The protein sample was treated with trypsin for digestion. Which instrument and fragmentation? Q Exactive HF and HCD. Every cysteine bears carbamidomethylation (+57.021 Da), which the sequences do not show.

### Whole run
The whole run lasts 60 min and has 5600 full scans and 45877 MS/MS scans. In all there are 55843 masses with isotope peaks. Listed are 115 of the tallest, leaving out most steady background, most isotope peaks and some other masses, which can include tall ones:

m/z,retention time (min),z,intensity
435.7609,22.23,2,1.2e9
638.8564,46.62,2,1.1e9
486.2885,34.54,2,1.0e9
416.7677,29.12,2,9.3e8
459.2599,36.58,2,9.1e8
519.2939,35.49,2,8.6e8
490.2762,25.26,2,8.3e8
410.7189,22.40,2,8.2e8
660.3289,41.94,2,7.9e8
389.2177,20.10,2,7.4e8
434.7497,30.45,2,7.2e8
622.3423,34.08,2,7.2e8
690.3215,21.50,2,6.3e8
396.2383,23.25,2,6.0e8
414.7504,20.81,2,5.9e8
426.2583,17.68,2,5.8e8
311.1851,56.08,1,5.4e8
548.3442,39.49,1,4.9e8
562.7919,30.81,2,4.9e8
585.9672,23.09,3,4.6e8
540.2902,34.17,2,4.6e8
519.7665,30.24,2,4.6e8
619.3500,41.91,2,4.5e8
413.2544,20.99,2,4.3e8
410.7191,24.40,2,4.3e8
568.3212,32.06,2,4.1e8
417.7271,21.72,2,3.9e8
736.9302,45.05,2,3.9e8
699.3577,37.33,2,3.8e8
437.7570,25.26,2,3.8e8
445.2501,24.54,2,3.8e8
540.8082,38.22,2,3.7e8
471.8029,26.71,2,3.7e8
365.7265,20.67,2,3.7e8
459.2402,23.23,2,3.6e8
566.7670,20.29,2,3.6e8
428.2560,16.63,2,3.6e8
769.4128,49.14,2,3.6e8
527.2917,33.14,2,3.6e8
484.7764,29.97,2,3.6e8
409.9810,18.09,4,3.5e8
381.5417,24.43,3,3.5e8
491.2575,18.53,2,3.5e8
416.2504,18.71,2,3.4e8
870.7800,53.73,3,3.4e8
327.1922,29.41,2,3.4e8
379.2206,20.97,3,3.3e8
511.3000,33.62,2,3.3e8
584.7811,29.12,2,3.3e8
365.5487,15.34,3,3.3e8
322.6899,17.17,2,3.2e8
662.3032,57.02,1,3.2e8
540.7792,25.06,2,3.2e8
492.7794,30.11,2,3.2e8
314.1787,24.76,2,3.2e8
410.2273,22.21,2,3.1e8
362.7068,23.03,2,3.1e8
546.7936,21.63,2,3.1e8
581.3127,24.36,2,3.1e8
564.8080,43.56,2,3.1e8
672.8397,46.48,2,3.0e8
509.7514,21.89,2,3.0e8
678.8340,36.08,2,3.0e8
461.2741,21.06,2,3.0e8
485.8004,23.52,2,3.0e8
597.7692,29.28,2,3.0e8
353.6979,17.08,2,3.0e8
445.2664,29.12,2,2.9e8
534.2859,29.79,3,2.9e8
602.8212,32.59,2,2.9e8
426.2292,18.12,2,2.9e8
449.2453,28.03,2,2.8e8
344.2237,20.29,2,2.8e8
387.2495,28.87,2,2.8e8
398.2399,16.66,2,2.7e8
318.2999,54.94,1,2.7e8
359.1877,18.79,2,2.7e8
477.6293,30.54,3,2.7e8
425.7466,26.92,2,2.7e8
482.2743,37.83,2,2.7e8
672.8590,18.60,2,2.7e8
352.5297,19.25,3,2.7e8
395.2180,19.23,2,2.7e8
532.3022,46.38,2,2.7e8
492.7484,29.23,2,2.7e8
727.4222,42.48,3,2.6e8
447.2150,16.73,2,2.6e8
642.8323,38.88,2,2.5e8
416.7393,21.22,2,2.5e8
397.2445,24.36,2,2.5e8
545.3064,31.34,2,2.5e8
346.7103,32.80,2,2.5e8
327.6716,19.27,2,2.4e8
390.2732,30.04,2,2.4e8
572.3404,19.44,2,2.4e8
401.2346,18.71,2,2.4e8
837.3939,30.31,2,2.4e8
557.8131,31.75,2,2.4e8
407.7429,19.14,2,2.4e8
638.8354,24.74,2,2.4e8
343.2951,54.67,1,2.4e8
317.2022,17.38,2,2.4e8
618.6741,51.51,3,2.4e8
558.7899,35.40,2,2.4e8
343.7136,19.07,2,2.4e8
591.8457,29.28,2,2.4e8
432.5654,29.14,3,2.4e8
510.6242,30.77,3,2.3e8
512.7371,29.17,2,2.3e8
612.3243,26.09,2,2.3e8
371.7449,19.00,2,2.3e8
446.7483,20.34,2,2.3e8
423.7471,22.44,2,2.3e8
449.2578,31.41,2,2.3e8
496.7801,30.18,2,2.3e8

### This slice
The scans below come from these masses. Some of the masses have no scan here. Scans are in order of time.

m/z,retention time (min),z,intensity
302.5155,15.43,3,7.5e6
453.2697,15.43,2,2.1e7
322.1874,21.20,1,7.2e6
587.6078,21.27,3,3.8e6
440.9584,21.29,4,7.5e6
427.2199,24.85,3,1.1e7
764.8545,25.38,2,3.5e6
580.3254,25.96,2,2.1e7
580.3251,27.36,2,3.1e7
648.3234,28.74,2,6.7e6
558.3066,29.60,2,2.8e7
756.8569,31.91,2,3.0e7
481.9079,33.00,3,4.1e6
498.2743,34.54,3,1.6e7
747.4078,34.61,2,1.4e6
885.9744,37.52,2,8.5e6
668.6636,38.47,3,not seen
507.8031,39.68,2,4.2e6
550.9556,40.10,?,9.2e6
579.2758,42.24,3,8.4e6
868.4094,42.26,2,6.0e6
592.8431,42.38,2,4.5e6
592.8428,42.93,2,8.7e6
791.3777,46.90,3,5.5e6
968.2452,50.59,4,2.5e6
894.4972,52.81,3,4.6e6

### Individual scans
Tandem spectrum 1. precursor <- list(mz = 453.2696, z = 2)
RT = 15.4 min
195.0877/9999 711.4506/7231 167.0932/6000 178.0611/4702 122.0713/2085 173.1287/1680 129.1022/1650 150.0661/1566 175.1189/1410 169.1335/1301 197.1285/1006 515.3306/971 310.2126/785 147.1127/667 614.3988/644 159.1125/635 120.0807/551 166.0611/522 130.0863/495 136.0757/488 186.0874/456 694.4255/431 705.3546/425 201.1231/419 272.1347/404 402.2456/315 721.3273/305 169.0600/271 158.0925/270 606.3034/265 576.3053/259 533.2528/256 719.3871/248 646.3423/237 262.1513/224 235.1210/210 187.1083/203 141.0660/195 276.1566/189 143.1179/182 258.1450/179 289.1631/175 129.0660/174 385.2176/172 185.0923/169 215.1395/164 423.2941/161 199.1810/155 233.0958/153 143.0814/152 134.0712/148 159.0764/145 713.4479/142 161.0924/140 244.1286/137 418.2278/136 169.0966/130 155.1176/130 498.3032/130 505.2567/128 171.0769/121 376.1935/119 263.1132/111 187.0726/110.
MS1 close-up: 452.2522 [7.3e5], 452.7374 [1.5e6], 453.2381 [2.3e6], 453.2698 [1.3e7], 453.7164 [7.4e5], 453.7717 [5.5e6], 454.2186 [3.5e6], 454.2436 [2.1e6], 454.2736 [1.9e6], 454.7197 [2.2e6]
Sequence: GHPVLLNR
Assignment confidence: 0.99
Peak identities: 195.09 -> b2, 711.45 -> y6, 167.09 -> a2, 175.12 -> y1, 169.13 -> PV-CO internal, 197.13 -> PV internal, 515.33 -> y4, 310.21 -> PVL internal, 614.40 -> y5, 694.43 -> y6-NH3, 272.13 -> y2-NH3, 402.25 -> y3, 158.09 -> y1-NH3, 235.12 -> HP internal, 289.16 -> y2, 385.22 -> y3-NH3, 423.29 -> PVLL internal, 498.30 -> y4-NH3

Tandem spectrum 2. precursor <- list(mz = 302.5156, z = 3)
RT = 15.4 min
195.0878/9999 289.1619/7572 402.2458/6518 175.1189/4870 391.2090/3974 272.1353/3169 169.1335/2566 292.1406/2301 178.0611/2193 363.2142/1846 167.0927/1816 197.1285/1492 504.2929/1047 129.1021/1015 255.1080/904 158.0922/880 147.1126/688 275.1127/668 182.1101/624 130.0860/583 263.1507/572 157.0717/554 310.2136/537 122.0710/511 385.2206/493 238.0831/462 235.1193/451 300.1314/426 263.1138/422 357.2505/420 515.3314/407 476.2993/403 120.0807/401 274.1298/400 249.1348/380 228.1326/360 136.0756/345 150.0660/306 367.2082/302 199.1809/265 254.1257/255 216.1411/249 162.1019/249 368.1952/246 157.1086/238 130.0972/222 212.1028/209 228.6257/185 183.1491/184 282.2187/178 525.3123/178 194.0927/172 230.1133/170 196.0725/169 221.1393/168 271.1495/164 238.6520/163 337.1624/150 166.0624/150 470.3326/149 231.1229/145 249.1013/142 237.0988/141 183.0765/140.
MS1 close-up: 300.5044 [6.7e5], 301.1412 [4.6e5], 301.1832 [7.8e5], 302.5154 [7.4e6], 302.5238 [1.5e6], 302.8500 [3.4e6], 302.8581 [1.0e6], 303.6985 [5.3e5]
The same neutral mass as scan 1, in a different charge state and at about the same time. The peaks in common include that scan's b2, y1, y2, y3 and y4.
Sequence: GHPVLLNR
Assignment confidence: 0.99
Peak identities: 195.09 -> b2, 289.16 -> y2, 402.25 -> y3, 175.12 -> y1, 391.21 -> b4, 272.14 -> y2-NH3, 169.13 -> PV-CO internal, 292.14 -> b3, 363.21 -> a4, 167.09 -> a2, 197.13 -> PV internal, 504.29 -> b5, 158.09 -> y1-NH3, 310.21 -> PVL internal, 385.22 -> y3-NH3, 235.12 -> HP internal, 515.33 -> y4, 476.30 -> a5, 274.13 -> b3-H2O, 228.13 -> LN internal, 157.11 -> y1-H2O, 271.15 -> y2-H2O

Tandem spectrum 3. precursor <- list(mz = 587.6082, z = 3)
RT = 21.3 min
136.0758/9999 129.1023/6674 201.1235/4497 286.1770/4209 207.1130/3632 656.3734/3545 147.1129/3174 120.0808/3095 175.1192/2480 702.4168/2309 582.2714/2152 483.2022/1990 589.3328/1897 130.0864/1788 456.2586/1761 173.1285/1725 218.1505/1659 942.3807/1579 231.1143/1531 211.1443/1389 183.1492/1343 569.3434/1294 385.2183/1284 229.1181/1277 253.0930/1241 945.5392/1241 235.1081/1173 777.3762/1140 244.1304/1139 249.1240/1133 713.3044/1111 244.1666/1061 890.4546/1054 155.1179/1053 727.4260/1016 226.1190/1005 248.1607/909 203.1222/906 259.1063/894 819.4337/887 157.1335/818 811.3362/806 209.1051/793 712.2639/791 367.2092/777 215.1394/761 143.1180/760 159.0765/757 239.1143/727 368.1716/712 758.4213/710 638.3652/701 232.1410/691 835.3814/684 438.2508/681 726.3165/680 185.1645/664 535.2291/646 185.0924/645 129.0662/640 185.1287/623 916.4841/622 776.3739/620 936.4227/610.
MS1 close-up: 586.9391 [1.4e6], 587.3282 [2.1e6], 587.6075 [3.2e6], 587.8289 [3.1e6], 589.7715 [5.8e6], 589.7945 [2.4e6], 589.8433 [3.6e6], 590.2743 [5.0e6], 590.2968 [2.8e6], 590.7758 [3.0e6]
Sequence: VMHDVMNDYSIAHTK
Assignment confidence: 0.99
Peak identities: 136.08 -> imm Y, 129.10 -> y1-H2O, 656.37 -> y6, 147.11 -> y1, 582.27 -> b5, 483.20 -> b4, 130.09 -> y1-NH3, 456.26 -> y4, 942.38 -> b8, 231.11 -> b2, 569.34 -> y5, 385.22 -> y3, 713.30 -> b6, 248.16 -> y2, 203.12 -> a2, 819.43 -> y7, 367.21 -> y3-H2O, 368.17 -> b3, 638.37 -> y6-H2O, 438.25 -> y4-H2O

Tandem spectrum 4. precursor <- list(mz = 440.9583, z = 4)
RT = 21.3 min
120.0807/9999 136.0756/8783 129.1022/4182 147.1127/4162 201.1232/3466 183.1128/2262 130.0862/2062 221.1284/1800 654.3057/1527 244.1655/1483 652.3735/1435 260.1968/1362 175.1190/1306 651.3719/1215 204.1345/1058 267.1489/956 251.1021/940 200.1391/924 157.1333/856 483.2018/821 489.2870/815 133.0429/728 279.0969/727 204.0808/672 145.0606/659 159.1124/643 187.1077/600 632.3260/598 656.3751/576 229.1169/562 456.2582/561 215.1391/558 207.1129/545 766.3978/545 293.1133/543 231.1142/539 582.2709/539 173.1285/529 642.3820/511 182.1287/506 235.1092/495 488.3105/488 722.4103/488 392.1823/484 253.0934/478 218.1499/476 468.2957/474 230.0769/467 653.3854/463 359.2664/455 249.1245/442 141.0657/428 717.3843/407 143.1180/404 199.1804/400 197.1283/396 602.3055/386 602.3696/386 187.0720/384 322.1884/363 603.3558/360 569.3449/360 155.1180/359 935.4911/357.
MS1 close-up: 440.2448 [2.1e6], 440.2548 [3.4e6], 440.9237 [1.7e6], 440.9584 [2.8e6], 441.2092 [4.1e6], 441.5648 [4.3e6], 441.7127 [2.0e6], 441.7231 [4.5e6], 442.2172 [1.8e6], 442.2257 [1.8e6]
Same neutral mass as scan 3, in a different charge state and at about the same time. Shared peaks include scan 3's b2, b4, b5, y1, y4, y5 and y6.
Sequence: VMHDVMNDYSIAHTK
Assignment confidence: 0.99
Peak identities: 136.08 -> imm Y, 129.10 -> y1-H2O, 147.11 -> y1, 130.09 -> y1-NH3, 483.20 -> b4, 656.38 -> y6, 456.26 -> y4, 231.11 -> b2, 582.27 -> b5, 322.19 -> IAH internal, 569.34 -> y5

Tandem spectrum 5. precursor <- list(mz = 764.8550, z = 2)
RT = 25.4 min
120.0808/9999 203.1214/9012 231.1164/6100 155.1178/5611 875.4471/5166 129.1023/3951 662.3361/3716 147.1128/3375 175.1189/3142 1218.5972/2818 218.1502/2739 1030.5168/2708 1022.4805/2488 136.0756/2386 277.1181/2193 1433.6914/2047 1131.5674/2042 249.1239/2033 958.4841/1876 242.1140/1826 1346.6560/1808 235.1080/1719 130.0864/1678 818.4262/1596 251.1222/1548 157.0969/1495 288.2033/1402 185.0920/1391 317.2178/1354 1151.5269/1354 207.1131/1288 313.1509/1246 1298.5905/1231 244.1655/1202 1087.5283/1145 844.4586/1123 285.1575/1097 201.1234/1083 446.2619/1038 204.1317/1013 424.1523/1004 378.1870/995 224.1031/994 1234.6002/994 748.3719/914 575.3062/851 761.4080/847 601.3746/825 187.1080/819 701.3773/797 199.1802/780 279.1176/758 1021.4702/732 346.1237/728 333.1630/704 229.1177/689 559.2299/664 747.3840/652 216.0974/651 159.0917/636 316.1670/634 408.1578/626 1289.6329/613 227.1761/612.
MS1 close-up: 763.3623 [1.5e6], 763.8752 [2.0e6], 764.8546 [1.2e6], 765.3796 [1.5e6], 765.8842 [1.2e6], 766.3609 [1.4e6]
Sequence: VMFEM(+15.99)GGVSEEVAK
Assignment confidence: 0.99
Peak identities: 120.08 -> imm F, 203.12 -> a2, 231.12 -> b2, 875.45 -> y9, 129.10 -> y1-H2O, 662.34 -> y6, 147.11 -> y1, 218.15 -> y2, 1022.48 -> y10, 277.12 -> FE internal, 249.12 -> FE-CO internal, 958.48 -> y10-CH4SO, 130.09 -> y1-NH3, 818.43 -> y8, 251.12 -> MF-CO internal, 157.10 -> GV internal, 317.22 -> y3, 1151.53 -> y11, 1298.59 -> y12, 1087.53 -> y11-CH4SO, 201.12 -> y2-NH3, 446.26 -> y4, 424.15 -> FEM(+15.99) internal, 378.19 -> b3, 1234.60 -> y12-CH4SO, 575.31 -> y5, 761.41 -> y7, 187.11 -> VS internal, 279.12 -> MF internal, 346.12 -> SEE internal, 229.12 -> EV internal, 408.16 -> MFE internal

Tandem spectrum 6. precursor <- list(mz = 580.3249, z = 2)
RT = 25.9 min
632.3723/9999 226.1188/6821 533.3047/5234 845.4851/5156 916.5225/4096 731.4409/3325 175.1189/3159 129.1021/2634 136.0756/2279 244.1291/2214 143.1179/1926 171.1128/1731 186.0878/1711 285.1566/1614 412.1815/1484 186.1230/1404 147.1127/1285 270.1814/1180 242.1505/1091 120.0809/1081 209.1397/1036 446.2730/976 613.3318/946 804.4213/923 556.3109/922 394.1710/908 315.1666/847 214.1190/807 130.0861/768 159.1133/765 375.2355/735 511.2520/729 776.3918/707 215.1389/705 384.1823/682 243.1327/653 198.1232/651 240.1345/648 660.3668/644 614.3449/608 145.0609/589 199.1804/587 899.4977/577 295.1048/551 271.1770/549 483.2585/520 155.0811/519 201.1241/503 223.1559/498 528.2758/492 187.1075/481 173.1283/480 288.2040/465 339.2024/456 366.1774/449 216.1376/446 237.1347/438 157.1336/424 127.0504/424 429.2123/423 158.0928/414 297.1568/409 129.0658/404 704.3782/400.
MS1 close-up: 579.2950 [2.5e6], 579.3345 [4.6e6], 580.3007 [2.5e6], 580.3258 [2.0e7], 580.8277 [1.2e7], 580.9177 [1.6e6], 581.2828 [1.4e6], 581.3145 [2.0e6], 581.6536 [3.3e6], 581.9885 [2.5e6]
Sequence: GSVANVVGSTLR
Assignment confidence: 0.99
Peak identities: 632.37 -> y6, 226.12 -> b3-H2O, 533.30 -> y5, 845.49 -> y8, 916.52 -> y9, 731.44 -> y7, 175.12 -> y1, 244.13 -> b3, 143.12 -> VA-CO internal, 171.11 -> VA internal, 186.09 -> AN internal, 285.16 -> VAN internal, 412.18 -> b5-NH3, 186.12 -> NV-CO internal, 315.17 -> b4, 214.12 -> NV internal, 159.11 -> SV-CO internal, 511.25 -> b6-NH3, 215.14 -> TL internal, 145.06 -> b2, 899.50 -> y9-NH3, 271.18 -> y2-NH3, 528.28 -> b6, 187.11 -> SV internal, 288.20 -> y2, 216.14 -> a3, 127.05 -> b2-H2O, 429.21 -> b5, 158.09 -> y1-NH3, 297.16 -> b4-H2O

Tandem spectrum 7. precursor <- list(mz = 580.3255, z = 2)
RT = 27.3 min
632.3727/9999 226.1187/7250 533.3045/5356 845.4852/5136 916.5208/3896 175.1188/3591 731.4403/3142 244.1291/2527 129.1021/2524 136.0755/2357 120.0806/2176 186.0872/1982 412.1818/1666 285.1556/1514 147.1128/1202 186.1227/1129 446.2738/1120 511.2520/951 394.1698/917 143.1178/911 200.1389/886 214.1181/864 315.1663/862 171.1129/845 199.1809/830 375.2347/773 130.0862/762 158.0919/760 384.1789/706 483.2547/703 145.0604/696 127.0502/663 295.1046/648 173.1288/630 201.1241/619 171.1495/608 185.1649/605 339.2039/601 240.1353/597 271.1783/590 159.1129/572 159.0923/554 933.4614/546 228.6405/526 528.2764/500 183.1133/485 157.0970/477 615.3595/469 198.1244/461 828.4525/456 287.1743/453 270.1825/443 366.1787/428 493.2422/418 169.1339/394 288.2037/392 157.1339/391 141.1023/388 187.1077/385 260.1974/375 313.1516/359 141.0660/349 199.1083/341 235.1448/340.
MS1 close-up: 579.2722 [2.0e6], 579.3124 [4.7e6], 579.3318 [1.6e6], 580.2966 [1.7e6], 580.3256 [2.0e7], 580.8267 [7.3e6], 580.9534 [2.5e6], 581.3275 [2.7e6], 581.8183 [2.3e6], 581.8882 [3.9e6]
Same precursor as scan 6. The peaks in common include scan 6's b6, y1, y2, y5, y6, y7, y8 and y9.
Sequence: GSVANVVGSTLR
Assignment confidence: 0.98
Peak identities: 632.37 -> y6, 226.12 -> b3-H2O, 533.30 -> y5, 845.49 -> y8, 916.52 -> y9, 175.12 -> y1, 731.44 -> y7, 244.13 -> b3, 129.10 -> VG-CO internal, 186.09 -> AN internal, 412.18 -> b5-NH3, 285.16 -> VAN internal, 186.12 -> NV-CO internal, 511.25 -> b6-NH3, 143.12 -> VA-CO internal, 214.12 -> NV internal, 315.17 -> b4, 171.11 -> VA internal, 158.09 -> y1-NH3, 145.06 -> b2, 127.05 -> b2-H2O, 271.18 -> y2-NH3, 159.11 -> SV-CO internal, 528.28 -> b6, 157.10 -> VG internal, 828.45 -> y8-NH3, 288.20 -> y2, 187.11 -> SV internal

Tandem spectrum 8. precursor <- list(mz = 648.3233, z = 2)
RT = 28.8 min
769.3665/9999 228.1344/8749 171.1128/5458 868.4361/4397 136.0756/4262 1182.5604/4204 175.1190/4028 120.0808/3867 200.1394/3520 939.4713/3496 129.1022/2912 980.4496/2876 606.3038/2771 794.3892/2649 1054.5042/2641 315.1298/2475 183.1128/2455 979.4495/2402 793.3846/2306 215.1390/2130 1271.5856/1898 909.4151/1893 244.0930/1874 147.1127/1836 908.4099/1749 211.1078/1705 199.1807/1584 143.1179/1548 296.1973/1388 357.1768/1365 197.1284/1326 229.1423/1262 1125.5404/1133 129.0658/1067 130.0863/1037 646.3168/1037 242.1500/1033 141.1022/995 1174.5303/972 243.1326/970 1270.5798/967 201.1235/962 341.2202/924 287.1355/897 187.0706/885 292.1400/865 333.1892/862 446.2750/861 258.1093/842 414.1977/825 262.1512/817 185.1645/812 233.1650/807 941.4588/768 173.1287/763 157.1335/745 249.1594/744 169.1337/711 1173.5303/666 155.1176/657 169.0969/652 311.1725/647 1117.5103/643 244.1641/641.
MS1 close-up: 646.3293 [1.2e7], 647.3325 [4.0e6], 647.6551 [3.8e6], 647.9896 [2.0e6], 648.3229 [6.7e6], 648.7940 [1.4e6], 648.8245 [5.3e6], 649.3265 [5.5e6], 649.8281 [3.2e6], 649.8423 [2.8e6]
Sequence: IGADAVYCLASR
Assignment confidence: 0.99
Peak identities: 769.37 -> y6, 171.11 -> b2, 868.44 -> y7, 136.08 -> imm Y, 1182.56 -> y11, 175.12 -> y1, 939.47 -> y8, 606.30 -> y5, 1054.50 -> y9, 315.13 -> GADA internal, 244.09 -> GAD internal, 143.12 -> a2, 357.18 -> b4, 1125.54 -> y10, 242.15 -> b3, 333.19 -> y3, 446.28 -> y4, 258.11 -> ADA internal, 262.15 -> y2

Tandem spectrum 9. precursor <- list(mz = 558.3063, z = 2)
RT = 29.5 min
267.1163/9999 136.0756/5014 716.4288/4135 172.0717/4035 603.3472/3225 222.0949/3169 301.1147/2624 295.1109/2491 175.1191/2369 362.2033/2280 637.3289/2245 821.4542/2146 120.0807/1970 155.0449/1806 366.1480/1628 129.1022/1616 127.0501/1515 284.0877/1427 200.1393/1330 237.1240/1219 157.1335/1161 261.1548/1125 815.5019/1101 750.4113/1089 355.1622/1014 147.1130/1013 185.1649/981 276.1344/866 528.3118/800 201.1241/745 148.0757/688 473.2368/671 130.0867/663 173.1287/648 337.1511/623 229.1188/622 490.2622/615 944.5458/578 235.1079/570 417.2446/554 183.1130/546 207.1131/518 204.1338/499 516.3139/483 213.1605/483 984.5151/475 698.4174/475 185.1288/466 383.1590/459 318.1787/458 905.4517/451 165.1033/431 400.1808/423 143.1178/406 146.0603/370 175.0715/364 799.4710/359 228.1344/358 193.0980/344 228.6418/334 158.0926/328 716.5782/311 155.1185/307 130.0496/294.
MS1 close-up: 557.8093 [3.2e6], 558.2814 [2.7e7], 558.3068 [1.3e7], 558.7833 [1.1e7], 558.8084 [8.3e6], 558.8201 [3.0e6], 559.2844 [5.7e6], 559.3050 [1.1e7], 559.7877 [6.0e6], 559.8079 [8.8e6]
Sequence: GNEVISVLER
Assignment confidence: 0.99
Peak identities: 716.43 -> y6, 172.07 -> b2, 603.35 -> y5, 301.11 -> b3, 175.12 -> y1, 155.04 -> b2-NH3, 284.09 -> b3-NH3, 815.50 -> y7, 944.55 -> y8, 417.24 -> y3, 516.31 -> y4, 698.42 -> y6-H2O, 383.16 -> b4-NH3, 400.18 -> b4, 158.09 -> y1-NH3
Likely also present: MYAIFQTGGK/2 at m/z 558.28, with 147.11 -> y1, 204.13 -> y2, 261.15 -> y3, 295.11 -> b2, 362.20 -> y4, 366.15 -> b3, 490.26 -> y5, 637.33 -> y6, 750.41 -> y7, 821.45 -> y8, 984.52 -> y9

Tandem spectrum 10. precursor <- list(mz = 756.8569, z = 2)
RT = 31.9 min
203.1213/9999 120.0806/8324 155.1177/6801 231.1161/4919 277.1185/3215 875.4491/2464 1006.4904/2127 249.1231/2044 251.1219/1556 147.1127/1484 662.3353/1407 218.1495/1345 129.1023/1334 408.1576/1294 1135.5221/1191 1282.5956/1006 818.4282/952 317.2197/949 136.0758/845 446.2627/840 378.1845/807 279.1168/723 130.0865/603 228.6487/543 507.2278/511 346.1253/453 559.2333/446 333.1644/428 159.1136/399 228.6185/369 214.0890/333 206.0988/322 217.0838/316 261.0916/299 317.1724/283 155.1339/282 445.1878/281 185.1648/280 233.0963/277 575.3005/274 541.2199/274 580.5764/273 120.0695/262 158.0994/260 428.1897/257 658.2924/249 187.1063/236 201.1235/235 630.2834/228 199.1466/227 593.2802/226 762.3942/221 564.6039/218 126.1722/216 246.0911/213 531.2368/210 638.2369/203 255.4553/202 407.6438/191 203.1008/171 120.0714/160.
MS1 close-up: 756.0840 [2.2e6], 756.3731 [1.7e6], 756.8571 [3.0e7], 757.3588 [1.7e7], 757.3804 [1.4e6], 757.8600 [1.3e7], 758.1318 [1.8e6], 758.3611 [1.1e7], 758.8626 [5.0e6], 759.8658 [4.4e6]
Compared with scan 5, this peptide measures about 16.00 Da lighter. Recurring here: that scan's y1, y2, y3, y4, y5, y6, y8 and y9. Shifted by that mass: that scan's y10 to 1006.49, y11 to 1135.52, y12 to 1282.60.
Sequence: VMFEMGGVSEEVAK
Assignment confidence: 0.99
Peak identities: 203.12 -> a2, 120.08 -> imm F, 231.12 -> b2, 277.12 -> FE internal, 875.45 -> y9, 1006.49 -> y10, 249.12 -> FE-CO internal, 251.12 -> MF-CO internal, 147.11 -> y1, 662.34 -> y6, 218.15 -> y2, 129.10 -> y1-H2O, 408.16 -> MFE internal, 1135.52 -> y11, 1282.60 -> y12, 818.43 -> y8, 317.22 -> y3, 446.26 -> y4, 378.18 -> b3, 279.12 -> MF internal, 130.09 -> y1-NH3, 507.23 -> b4, 346.13 -> SEE internal, 159.11 -> VS-CO internal, 217.08 -> SE internal, 261.09 -> EM internal, 233.10 -> EM-CO internal, 575.30 -> y5, 187.11 -> VS internal, 201.12 -> y2-NH3, 246.09 -> MGG internal

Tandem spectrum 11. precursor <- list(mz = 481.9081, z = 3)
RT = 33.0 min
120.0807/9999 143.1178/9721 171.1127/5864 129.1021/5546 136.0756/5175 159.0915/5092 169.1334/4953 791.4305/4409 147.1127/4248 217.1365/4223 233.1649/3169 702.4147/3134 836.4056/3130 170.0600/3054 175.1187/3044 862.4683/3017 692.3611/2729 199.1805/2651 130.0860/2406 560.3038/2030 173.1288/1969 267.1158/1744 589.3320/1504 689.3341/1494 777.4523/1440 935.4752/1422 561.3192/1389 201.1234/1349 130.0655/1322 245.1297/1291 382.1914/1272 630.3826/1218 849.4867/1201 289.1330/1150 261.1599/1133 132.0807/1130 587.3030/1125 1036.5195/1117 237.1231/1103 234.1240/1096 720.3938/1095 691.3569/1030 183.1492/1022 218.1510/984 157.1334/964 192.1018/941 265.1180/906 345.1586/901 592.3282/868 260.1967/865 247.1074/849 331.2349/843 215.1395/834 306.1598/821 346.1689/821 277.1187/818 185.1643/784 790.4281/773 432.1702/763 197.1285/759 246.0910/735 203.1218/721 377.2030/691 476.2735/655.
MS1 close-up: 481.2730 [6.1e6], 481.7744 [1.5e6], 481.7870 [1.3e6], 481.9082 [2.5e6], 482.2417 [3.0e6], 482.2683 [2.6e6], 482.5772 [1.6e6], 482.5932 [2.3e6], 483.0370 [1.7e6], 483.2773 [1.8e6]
Sequence: IMYTVFEHTFR
Assignment confidence: 0.99
Peak identities: 120.08 -> imm F, 136.08 -> imm Y, 217.14 -> a2, 836.41 -> y6, 175.12 -> y1, 689.33 -> y5, 935.48 -> y7, 245.13 -> b2, 1036.52 -> y8

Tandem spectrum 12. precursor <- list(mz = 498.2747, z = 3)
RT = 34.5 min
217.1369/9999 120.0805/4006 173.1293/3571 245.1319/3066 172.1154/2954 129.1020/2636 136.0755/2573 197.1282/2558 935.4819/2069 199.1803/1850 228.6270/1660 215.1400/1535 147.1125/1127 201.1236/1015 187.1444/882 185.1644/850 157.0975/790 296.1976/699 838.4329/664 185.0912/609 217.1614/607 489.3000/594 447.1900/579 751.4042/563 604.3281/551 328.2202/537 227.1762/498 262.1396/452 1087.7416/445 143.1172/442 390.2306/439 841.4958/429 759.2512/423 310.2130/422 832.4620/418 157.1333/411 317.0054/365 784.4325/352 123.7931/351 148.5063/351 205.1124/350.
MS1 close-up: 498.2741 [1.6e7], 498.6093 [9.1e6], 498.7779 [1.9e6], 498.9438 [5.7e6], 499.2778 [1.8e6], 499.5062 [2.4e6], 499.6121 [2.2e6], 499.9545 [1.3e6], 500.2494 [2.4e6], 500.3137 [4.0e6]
Sequence: MLITVPSFDVKDK
Assignment confidence: 0.99
Peak identities: 217.14 -> a2, 120.08 -> imm F, 173.13 -> TV-CO internal, 245.13 -> b2, 129.10 -> y1-H2O, 197.13 -> VP internal, 935.48 -> y8, 199.18 -> LI-CO internal, 215.14 -> IT internal, 147.11 -> y1, 201.12 -> TV internal, 187.14 -> IT-CO internal, 157.10 -> PS-CO internal, 838.43 -> y7, 185.09 -> PS internal, 489.30 -> y4, 447.19 -> PSFD internal, 751.40 -> y6, 604.33 -> y5, 328.22 -> LIT internal, 227.18 -> LI internal, 262.14 -> y2, 390.23 -> y3, 310.21 -> LIT-H2O internal

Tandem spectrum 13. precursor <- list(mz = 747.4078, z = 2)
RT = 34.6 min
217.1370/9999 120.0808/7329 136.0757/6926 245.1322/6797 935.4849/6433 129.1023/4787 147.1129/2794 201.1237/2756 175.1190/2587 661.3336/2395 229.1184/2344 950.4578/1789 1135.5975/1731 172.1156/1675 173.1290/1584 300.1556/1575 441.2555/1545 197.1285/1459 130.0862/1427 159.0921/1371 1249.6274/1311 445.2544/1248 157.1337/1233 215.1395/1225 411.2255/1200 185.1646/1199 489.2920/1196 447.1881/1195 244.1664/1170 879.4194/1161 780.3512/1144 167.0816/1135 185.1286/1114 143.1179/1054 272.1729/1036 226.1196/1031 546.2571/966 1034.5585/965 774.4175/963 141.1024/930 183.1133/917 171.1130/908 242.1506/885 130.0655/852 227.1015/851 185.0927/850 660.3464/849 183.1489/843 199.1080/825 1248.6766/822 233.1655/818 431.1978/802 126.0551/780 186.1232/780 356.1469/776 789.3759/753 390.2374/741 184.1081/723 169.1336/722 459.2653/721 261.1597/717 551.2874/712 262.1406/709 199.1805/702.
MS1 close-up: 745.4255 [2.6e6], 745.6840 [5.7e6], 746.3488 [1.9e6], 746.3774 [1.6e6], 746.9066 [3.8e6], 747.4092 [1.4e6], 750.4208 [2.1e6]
Sequence: MLITVPSFDVKDK at M+1
Assignment confidence: 0.99
Peak identities: 217.14 -> a2, 120.08 -> imm F, 245.13 -> b2, 935.48 -> y8, 129.10 -> y1-H2O, 147.11 -> y1, 1135.60 -> y10, 441.26 -> b4-H2O, 130.09 -> y1-NH3, 447.19 -> PSFD internal, 546.26 -> PSFDV internal, 1034.56 -> y9, 1248.68 -> y11, 390.24 -> y3, 459.27 -> b4, 262.14 -> y2

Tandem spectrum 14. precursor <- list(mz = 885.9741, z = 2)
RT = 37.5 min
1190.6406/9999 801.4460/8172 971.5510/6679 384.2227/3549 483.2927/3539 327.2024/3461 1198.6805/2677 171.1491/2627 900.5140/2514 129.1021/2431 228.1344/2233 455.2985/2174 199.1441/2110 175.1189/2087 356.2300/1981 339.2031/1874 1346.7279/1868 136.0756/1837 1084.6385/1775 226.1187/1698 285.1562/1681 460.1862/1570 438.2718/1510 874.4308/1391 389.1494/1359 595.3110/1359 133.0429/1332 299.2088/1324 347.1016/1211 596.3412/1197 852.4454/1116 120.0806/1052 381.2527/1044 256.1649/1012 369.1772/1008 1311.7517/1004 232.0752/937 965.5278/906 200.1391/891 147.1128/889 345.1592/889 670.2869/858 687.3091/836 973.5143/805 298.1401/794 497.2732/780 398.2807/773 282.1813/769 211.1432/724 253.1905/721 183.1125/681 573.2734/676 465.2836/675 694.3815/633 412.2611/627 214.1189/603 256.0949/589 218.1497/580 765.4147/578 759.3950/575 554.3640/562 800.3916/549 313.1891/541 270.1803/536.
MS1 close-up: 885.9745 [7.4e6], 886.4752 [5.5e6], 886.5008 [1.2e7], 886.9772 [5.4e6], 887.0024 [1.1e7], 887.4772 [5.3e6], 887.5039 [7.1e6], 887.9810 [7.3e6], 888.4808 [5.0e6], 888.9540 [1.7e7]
Sequence: LDCALNIAVPSSELIR
Assignment confidence: 0.99
Peak identities: 801.45 -> y7, 971.55 -> y9, 1198.68 -> y11, 900.51 -> y8, 175.12 -> y1, 1084.64 -> y10, 460.19 -> b4, 389.15 -> b3, 133.04 -> imm C(cam), 347.10 -> DCA internal, 381.25 -> IAVP internal, 1311.75 -> y12, 345.16 -> CAL internal, 670.29 -> b6-NH3, 687.31 -> b6, 573.27 -> b5, 800.39 -> b7
Likely also present: VVAGVGVPQLSAVYDVAK/2 at m/z 886.50, with 147.11 -> y1, 199.14 -> b2, 218.15 -> y2, 270.18 -> b3, 327.20 -> b4, 483.29 -> b6, 595.31 -> y5, 694.38 -> y6, 765.41 -> y7, 852.45 -> y8, 965.53 -> y9, 1190.64 -> y11, 1346.73 -> y13

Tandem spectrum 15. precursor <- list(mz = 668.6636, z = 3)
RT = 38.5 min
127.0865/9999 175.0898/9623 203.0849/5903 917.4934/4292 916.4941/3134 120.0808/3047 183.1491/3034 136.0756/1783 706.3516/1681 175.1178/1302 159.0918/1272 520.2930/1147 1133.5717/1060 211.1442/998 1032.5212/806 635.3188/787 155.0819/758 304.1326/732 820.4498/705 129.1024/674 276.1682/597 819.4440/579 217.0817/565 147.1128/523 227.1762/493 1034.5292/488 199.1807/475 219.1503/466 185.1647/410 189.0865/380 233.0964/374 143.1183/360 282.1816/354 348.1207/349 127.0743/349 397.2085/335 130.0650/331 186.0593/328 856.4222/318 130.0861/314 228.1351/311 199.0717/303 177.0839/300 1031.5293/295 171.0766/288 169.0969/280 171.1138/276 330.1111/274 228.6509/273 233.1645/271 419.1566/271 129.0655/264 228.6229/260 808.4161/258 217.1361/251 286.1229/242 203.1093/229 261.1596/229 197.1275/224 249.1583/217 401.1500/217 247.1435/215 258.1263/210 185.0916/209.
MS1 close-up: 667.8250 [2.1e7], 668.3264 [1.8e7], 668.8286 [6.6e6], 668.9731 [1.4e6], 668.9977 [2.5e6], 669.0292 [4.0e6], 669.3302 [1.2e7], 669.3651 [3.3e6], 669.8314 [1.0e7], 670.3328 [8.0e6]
Sequence: no confident match
Some peaks fit a peptide that may have been co-isolated: AMTDPIADMLTR/2 at m/z 667.82, with 175.12 -> y1, 203.08 -> b2, 276.17 -> y2, 304.13 -> b3, 419.16 -> b4, 520.29 -> y4, 635.32 -> y5, 706.35 -> y6, 819.44 -> y7, 916.49 -> y8

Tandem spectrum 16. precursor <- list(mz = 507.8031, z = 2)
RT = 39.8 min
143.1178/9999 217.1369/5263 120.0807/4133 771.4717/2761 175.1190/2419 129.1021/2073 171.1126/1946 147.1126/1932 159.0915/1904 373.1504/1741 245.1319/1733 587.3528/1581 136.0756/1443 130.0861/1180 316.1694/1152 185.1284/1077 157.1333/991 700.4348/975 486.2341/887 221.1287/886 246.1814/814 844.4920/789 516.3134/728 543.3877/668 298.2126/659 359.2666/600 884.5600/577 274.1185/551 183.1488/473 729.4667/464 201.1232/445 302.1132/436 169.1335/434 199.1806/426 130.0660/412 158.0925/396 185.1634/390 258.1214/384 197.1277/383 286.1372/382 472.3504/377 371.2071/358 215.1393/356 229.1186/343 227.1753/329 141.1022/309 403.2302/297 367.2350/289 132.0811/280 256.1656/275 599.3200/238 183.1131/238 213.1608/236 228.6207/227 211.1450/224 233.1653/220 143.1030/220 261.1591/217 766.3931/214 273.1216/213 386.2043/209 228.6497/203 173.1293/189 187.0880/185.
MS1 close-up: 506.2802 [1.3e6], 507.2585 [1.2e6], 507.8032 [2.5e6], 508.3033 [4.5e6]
Sequence: GLDWALIVK
Assignment confidence: 0.99
Peak identities: 143.12 -> a2, 129.10 -> y1-H2O, 171.11 -> b2, 147.11 -> y1, 159.09 -> imm W, 373.15 -> DWA internal, 130.09 -> y1-NH3, 486.23 -> LDWA internal, 246.18 -> y2, 844.49 -> y7, 543.39 -> y5, 298.21 -> ALI internal, 359.27 -> y3, 729.47 -> y6, 286.14 -> b3, 472.35 -> y4, 371.21 -> WAL internal

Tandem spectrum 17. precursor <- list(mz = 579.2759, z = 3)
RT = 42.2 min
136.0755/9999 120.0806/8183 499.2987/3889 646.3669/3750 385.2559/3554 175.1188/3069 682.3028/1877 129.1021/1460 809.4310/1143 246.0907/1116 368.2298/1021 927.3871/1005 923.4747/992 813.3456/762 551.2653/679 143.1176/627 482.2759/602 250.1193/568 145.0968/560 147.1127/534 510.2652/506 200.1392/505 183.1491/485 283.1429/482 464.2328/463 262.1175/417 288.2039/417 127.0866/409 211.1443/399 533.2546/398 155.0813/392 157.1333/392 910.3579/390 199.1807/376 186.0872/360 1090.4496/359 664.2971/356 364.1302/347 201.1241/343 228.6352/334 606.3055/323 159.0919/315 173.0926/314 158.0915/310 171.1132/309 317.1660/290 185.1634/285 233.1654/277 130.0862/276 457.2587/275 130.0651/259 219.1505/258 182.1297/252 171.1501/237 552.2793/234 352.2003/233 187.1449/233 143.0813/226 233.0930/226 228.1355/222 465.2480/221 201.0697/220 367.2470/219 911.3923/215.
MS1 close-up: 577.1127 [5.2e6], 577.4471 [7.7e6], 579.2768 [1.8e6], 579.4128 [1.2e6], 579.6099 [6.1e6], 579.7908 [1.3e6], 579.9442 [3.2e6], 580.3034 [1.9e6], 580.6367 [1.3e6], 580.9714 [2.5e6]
Sequence: KGMFSMMNYFNPLR
Assignment confidence: 0.99
Peak identities: 136.08 -> imm Y, 120.08 -> imm F, 499.30 -> y4, 646.37 -> y5, 385.26 -> y3, 175.12 -> y1, 682.30 -> b6, 809.43 -> y6, 246.09 -> MN internal, 368.23 -> y3-NH3, 927.39 -> b8, 923.47 -> y7, 813.35 -> b7, 551.27 -> b5, 482.28 -> y4-NH3, 183.15 -> PL-CO internal, 464.23 -> b4, 262.12 -> FN internal, 288.20 -> y2, 211.14 -> PL internal, 533.25 -> b5-H2O, 910.36 -> b8-NH3, 1090.45 -> b9, 664.30 -> b6-H2O, 158.09 -> y1-NH3, 317.17 -> b3, 367.25 -> y3-H2O

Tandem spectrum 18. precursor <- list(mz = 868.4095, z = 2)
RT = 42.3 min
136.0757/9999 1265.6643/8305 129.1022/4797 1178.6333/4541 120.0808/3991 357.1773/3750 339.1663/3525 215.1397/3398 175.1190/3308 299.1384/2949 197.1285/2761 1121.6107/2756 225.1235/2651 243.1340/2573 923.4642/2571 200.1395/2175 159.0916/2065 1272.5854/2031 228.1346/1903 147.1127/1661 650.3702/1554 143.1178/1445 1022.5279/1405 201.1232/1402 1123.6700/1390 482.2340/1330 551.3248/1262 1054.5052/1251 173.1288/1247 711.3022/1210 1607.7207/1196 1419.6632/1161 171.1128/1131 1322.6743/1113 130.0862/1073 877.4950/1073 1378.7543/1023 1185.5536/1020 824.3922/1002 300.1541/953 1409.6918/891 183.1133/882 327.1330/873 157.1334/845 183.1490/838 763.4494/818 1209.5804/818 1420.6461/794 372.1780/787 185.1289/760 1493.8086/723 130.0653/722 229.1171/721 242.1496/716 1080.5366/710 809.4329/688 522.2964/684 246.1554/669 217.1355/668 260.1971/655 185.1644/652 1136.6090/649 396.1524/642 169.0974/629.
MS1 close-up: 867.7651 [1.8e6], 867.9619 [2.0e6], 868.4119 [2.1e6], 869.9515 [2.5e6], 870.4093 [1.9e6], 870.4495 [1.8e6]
The same neutral mass as scan 17, at another charge and at about the same time. Shared peaks include that scan's y1, y6 and y7.
Sequence: KGMFSMMNYFNPLR
Assignment confidence: 0.99
Peak identities: 136.08 -> imm Y, 120.08 -> imm F, 175.12 -> y1, 923.46 -> y7, 1272.59 -> y10, 1054.51 -> y8, 1607.72 -> y13, 1419.66 -> y11, 1185.55 -> y9, 809.43 -> y6, 169.10 -> b2-NH3

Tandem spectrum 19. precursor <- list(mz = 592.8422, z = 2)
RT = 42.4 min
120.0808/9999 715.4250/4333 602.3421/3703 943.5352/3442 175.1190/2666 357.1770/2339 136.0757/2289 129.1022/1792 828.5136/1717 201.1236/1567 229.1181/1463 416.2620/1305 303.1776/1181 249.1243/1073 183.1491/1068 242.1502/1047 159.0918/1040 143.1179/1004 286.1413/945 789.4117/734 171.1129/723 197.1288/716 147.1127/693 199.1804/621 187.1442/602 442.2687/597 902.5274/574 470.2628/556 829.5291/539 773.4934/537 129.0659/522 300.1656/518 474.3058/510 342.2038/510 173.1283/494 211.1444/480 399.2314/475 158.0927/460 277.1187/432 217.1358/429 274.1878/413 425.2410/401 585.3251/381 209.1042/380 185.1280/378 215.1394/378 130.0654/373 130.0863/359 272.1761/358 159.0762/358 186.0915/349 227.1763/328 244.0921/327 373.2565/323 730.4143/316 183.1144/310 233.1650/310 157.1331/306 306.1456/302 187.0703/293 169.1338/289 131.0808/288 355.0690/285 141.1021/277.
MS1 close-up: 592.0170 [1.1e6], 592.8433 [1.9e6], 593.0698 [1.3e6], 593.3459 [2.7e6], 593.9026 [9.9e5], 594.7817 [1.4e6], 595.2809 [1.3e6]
Sequence: AGIDLLWIGAR
Assignment confidence: 0.99
Peak identities: 715.43 -> y6, 602.34 -> y5, 943.54 -> y8, 175.12 -> y1, 357.18 -> b4, 828.51 -> y7, 416.26 -> y4, 303.18 -> y3, 242.15 -> b3, 159.09 -> imm W, 286.14 -> GID internal, 442.27 -> a5, 470.26 -> b5, 129.07 -> b2, 342.20 -> IDL internal, 399.23 -> y4-NH3, 158.09 -> y1-NH3

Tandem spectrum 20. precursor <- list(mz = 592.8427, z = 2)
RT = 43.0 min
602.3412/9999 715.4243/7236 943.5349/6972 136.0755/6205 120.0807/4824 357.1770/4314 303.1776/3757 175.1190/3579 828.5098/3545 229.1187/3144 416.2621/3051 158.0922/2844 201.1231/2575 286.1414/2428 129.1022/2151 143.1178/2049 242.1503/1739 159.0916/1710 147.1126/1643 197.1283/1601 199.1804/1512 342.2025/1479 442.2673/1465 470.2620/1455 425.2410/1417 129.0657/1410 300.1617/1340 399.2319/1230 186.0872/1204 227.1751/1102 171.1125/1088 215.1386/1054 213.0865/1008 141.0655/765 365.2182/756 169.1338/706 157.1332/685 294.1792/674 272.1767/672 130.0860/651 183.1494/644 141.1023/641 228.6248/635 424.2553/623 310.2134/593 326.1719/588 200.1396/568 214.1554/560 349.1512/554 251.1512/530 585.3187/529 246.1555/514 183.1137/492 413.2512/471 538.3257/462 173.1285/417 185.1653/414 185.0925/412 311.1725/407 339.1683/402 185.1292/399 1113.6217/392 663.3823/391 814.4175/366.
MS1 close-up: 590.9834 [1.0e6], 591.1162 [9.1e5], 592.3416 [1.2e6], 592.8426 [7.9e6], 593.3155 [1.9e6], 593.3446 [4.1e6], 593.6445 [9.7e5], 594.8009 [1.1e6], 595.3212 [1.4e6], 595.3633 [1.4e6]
The same precursor as scan 19. Shared peaks include scan 19's b5, y1, y3, y4, y5, y6, y7 and y8.
Sequence: AGIDLLWIGAR
Assignment confidence: 0.99
Peak identities: 602.34 -> y5, 715.42 -> y6, 943.53 -> y8, 357.18 -> b4, 303.18 -> y3, 175.12 -> y1, 828.51 -> y7, 229.12 -> ID internal, 416.26 -> y4, 158.09 -> y1-NH3, 201.12 -> ID-CO internal, 286.14 -> GID internal, 143.12 -> GI-CO internal, 242.15 -> b3, 159.09 -> imm W, 199.18 -> LL-CO internal, 342.20 -> IDL internal, 442.27 -> a5, 470.26 -> b5, 129.07 -> b2, 399.23 -> y4-NH3, 227.18 -> LL internal, 171.11 -> GI internal, 214.16 -> a3, 585.32 -> y5-NH3, 246.16 -> y2, 339.17 -> b4-H2O

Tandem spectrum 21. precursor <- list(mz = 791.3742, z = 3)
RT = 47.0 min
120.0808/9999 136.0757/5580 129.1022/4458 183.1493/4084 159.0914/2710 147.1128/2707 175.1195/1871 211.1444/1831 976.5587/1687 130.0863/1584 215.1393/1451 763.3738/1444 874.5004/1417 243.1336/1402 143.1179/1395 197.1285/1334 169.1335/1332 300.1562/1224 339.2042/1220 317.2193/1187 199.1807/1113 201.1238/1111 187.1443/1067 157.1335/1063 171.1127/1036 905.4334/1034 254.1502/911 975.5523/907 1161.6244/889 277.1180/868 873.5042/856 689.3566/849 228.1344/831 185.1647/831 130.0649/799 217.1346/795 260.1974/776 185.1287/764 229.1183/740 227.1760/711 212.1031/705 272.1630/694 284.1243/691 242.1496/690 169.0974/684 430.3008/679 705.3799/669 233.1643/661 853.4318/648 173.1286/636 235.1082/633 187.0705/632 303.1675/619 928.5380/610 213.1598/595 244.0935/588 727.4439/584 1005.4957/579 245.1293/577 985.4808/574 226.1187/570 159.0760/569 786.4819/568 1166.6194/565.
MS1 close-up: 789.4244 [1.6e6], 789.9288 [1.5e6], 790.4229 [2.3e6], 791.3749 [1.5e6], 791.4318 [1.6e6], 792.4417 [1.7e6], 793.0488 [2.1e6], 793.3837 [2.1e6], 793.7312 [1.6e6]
Sequence: ELFEEQFPADFISEAVDQTR at M+1
Assignment confidence: 0.30
Peak identities: 120.08 -> imm F, 175.12 -> y1, 215.14 -> a2, 243.13 -> b2, 300.16 -> EAV internal, 905.43 -> y8, 689.36 -> y6, 284.12 -> PAD internal

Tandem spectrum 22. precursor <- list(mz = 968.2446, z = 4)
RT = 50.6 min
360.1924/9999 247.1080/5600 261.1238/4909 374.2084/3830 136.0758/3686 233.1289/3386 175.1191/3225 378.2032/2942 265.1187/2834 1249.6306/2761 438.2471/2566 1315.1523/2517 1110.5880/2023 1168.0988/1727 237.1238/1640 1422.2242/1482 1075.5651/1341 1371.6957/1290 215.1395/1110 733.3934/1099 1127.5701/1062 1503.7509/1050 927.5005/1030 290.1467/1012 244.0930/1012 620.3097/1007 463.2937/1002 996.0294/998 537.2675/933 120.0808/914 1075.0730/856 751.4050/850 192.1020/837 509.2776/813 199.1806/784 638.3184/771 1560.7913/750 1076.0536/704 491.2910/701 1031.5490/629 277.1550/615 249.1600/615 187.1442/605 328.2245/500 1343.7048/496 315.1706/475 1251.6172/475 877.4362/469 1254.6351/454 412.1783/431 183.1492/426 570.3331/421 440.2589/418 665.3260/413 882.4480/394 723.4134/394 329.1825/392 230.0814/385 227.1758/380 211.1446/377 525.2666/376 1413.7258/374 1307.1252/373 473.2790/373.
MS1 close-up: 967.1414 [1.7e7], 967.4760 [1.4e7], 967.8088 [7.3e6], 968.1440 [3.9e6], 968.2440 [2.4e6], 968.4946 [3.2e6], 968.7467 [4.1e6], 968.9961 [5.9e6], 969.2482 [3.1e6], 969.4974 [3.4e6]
Sequence: YTLLPYLYTLMYDASAHGSTVVRPLLHEFVEDR
Assignment confidence: 0.99
Peak identities: 360.19 -> b3-H2O, 247.11 -> b2-H2O, 261.12 -> PY internal, 374.21 -> LPY internal, 136.08 -> imm Y, 233.13 -> PY-CO internal, 175.12 -> y1, 378.20 -> b3, 265.12 -> b2, 1249.63 -> y22^2, 1315.15 -> y23^2, 1110.59 -> y20^2, 1168.10 -> y21^2, 237.12 -> a2, 1422.22 -> y25^2, 1371.70 -> y24^2, 215.14 -> TL internal, 733.39 -> b6-H2O, 1503.75 -> y26^2, 927.50 -> y16^2, 290.15 -> y2, 463.29 -> a4, 996.03 -> y17^2, 120.08 -> imm F, 1075.07 -> y19^2, 751.41 -> b6, 199.18 -> LL-CO internal, 638.32 -> PYLYT internal, 491.29 -> b4, 1031.55 -> y18^2, 277.16 -> YL internal, 249.16 -> YL-CO internal, 187.14 -> TL-CO internal, 328.22 -> TLL internal, 183.15 -> LP-CO internal, 570.33 -> b5-H2O, 665.33 -> y5, 723.41 -> a6, 227.18 -> LL internal, 211.14 -> LP internal, 1413.73 -> b25^2, 473.28 -> b4-H2O

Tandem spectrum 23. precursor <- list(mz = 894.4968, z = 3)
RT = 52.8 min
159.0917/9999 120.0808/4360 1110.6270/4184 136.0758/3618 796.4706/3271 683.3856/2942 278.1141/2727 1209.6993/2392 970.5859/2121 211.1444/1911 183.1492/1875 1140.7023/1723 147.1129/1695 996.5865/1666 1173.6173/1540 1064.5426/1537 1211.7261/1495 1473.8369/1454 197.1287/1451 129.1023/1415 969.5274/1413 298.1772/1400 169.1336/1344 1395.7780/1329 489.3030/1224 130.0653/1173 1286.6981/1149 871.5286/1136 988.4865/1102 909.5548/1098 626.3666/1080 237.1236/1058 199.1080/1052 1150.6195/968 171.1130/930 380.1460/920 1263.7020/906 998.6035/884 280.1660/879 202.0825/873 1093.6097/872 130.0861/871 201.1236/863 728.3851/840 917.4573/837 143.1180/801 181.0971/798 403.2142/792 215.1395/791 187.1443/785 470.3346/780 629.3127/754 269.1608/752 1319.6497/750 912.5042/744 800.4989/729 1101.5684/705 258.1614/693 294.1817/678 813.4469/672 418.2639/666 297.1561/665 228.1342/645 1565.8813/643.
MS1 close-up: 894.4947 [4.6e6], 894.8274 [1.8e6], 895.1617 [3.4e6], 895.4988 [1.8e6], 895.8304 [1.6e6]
Sequence: VPTITTDLAGFGLWVNSILGHAGTLK
Assignment confidence: 0.99
Peak identities: 159.09 -> imm W, 120.08 -> imm F, 1110.63 -> y11, 796.47 -> y8, 683.39 -> y7, 1209.70 -> y12, 147.11 -> y1, 996.59 -> y10, 1173.62 -> b12, 197.13 -> b2, 129.10 -> y1-H2O, 969.53 -> b10, 298.18 -> b3, 169.13 -> a2, 1395.78 -> y13, 489.30 -> y5, 1286.70 -> b13, 909.55 -> y9, 626.37 -> y6, 199.11 -> PT internal, 171.11 -> GL internal, 280.17 -> b3-H2O, 202.08 -> NS internal, 1093.61 -> y11-NH3, 130.09 -> y1-NH3, 201.12 -> y4-NH3^2, 728.39 -> b7, 143.12 -> GL-CO internal, 181.10 -> PT-H2O internal, 215.14 -> TI internal, 187.14 -> TI-CO internal, 629.31 -> PTITTD internal, 912.50 -> b9, 418.26 -> y4, 1565.88 -> y15

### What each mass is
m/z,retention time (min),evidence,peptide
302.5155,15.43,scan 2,GHPVLLNR
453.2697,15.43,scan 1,GHPVLLNR
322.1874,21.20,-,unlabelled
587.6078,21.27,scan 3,VMHDVMNDYSIAHTK
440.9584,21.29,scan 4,VMHDVMNDYSIAHTK
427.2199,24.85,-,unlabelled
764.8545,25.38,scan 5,VMFEM(+15.99)GGVSEEVAK
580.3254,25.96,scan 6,GSVANVVGSTLR
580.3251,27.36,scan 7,GSVANVVGSTLR
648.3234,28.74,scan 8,IGADAVYCLASR
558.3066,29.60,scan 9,GNEVISVLER
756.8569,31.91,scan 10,VMFEMGGVSEEVAK
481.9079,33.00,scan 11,IMYTVFEHTFR
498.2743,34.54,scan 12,MLITVPSFDVKDK
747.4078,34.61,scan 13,MLITVPSFDVKDK at M+1
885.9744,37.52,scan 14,LDCALNIAVPSSELIR
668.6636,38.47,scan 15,unlabelled
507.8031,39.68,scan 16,GLDWALIVK
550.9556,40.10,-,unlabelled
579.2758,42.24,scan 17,KGMFSMMNYFNPLR
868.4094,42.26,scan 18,KGMFSMMNYFNPLR
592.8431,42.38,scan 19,AGIDLLWIGAR
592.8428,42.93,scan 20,AGIDLLWIGAR
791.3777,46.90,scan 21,ELFEEQFPADFISEAVDQTR at M+1 (only a guess)
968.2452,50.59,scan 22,YTLLPYLYTLMYDASAHGSTVVRPLLHEFVEDR
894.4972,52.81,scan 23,VPTITTDLAGFGLWVNSILGHAGTLK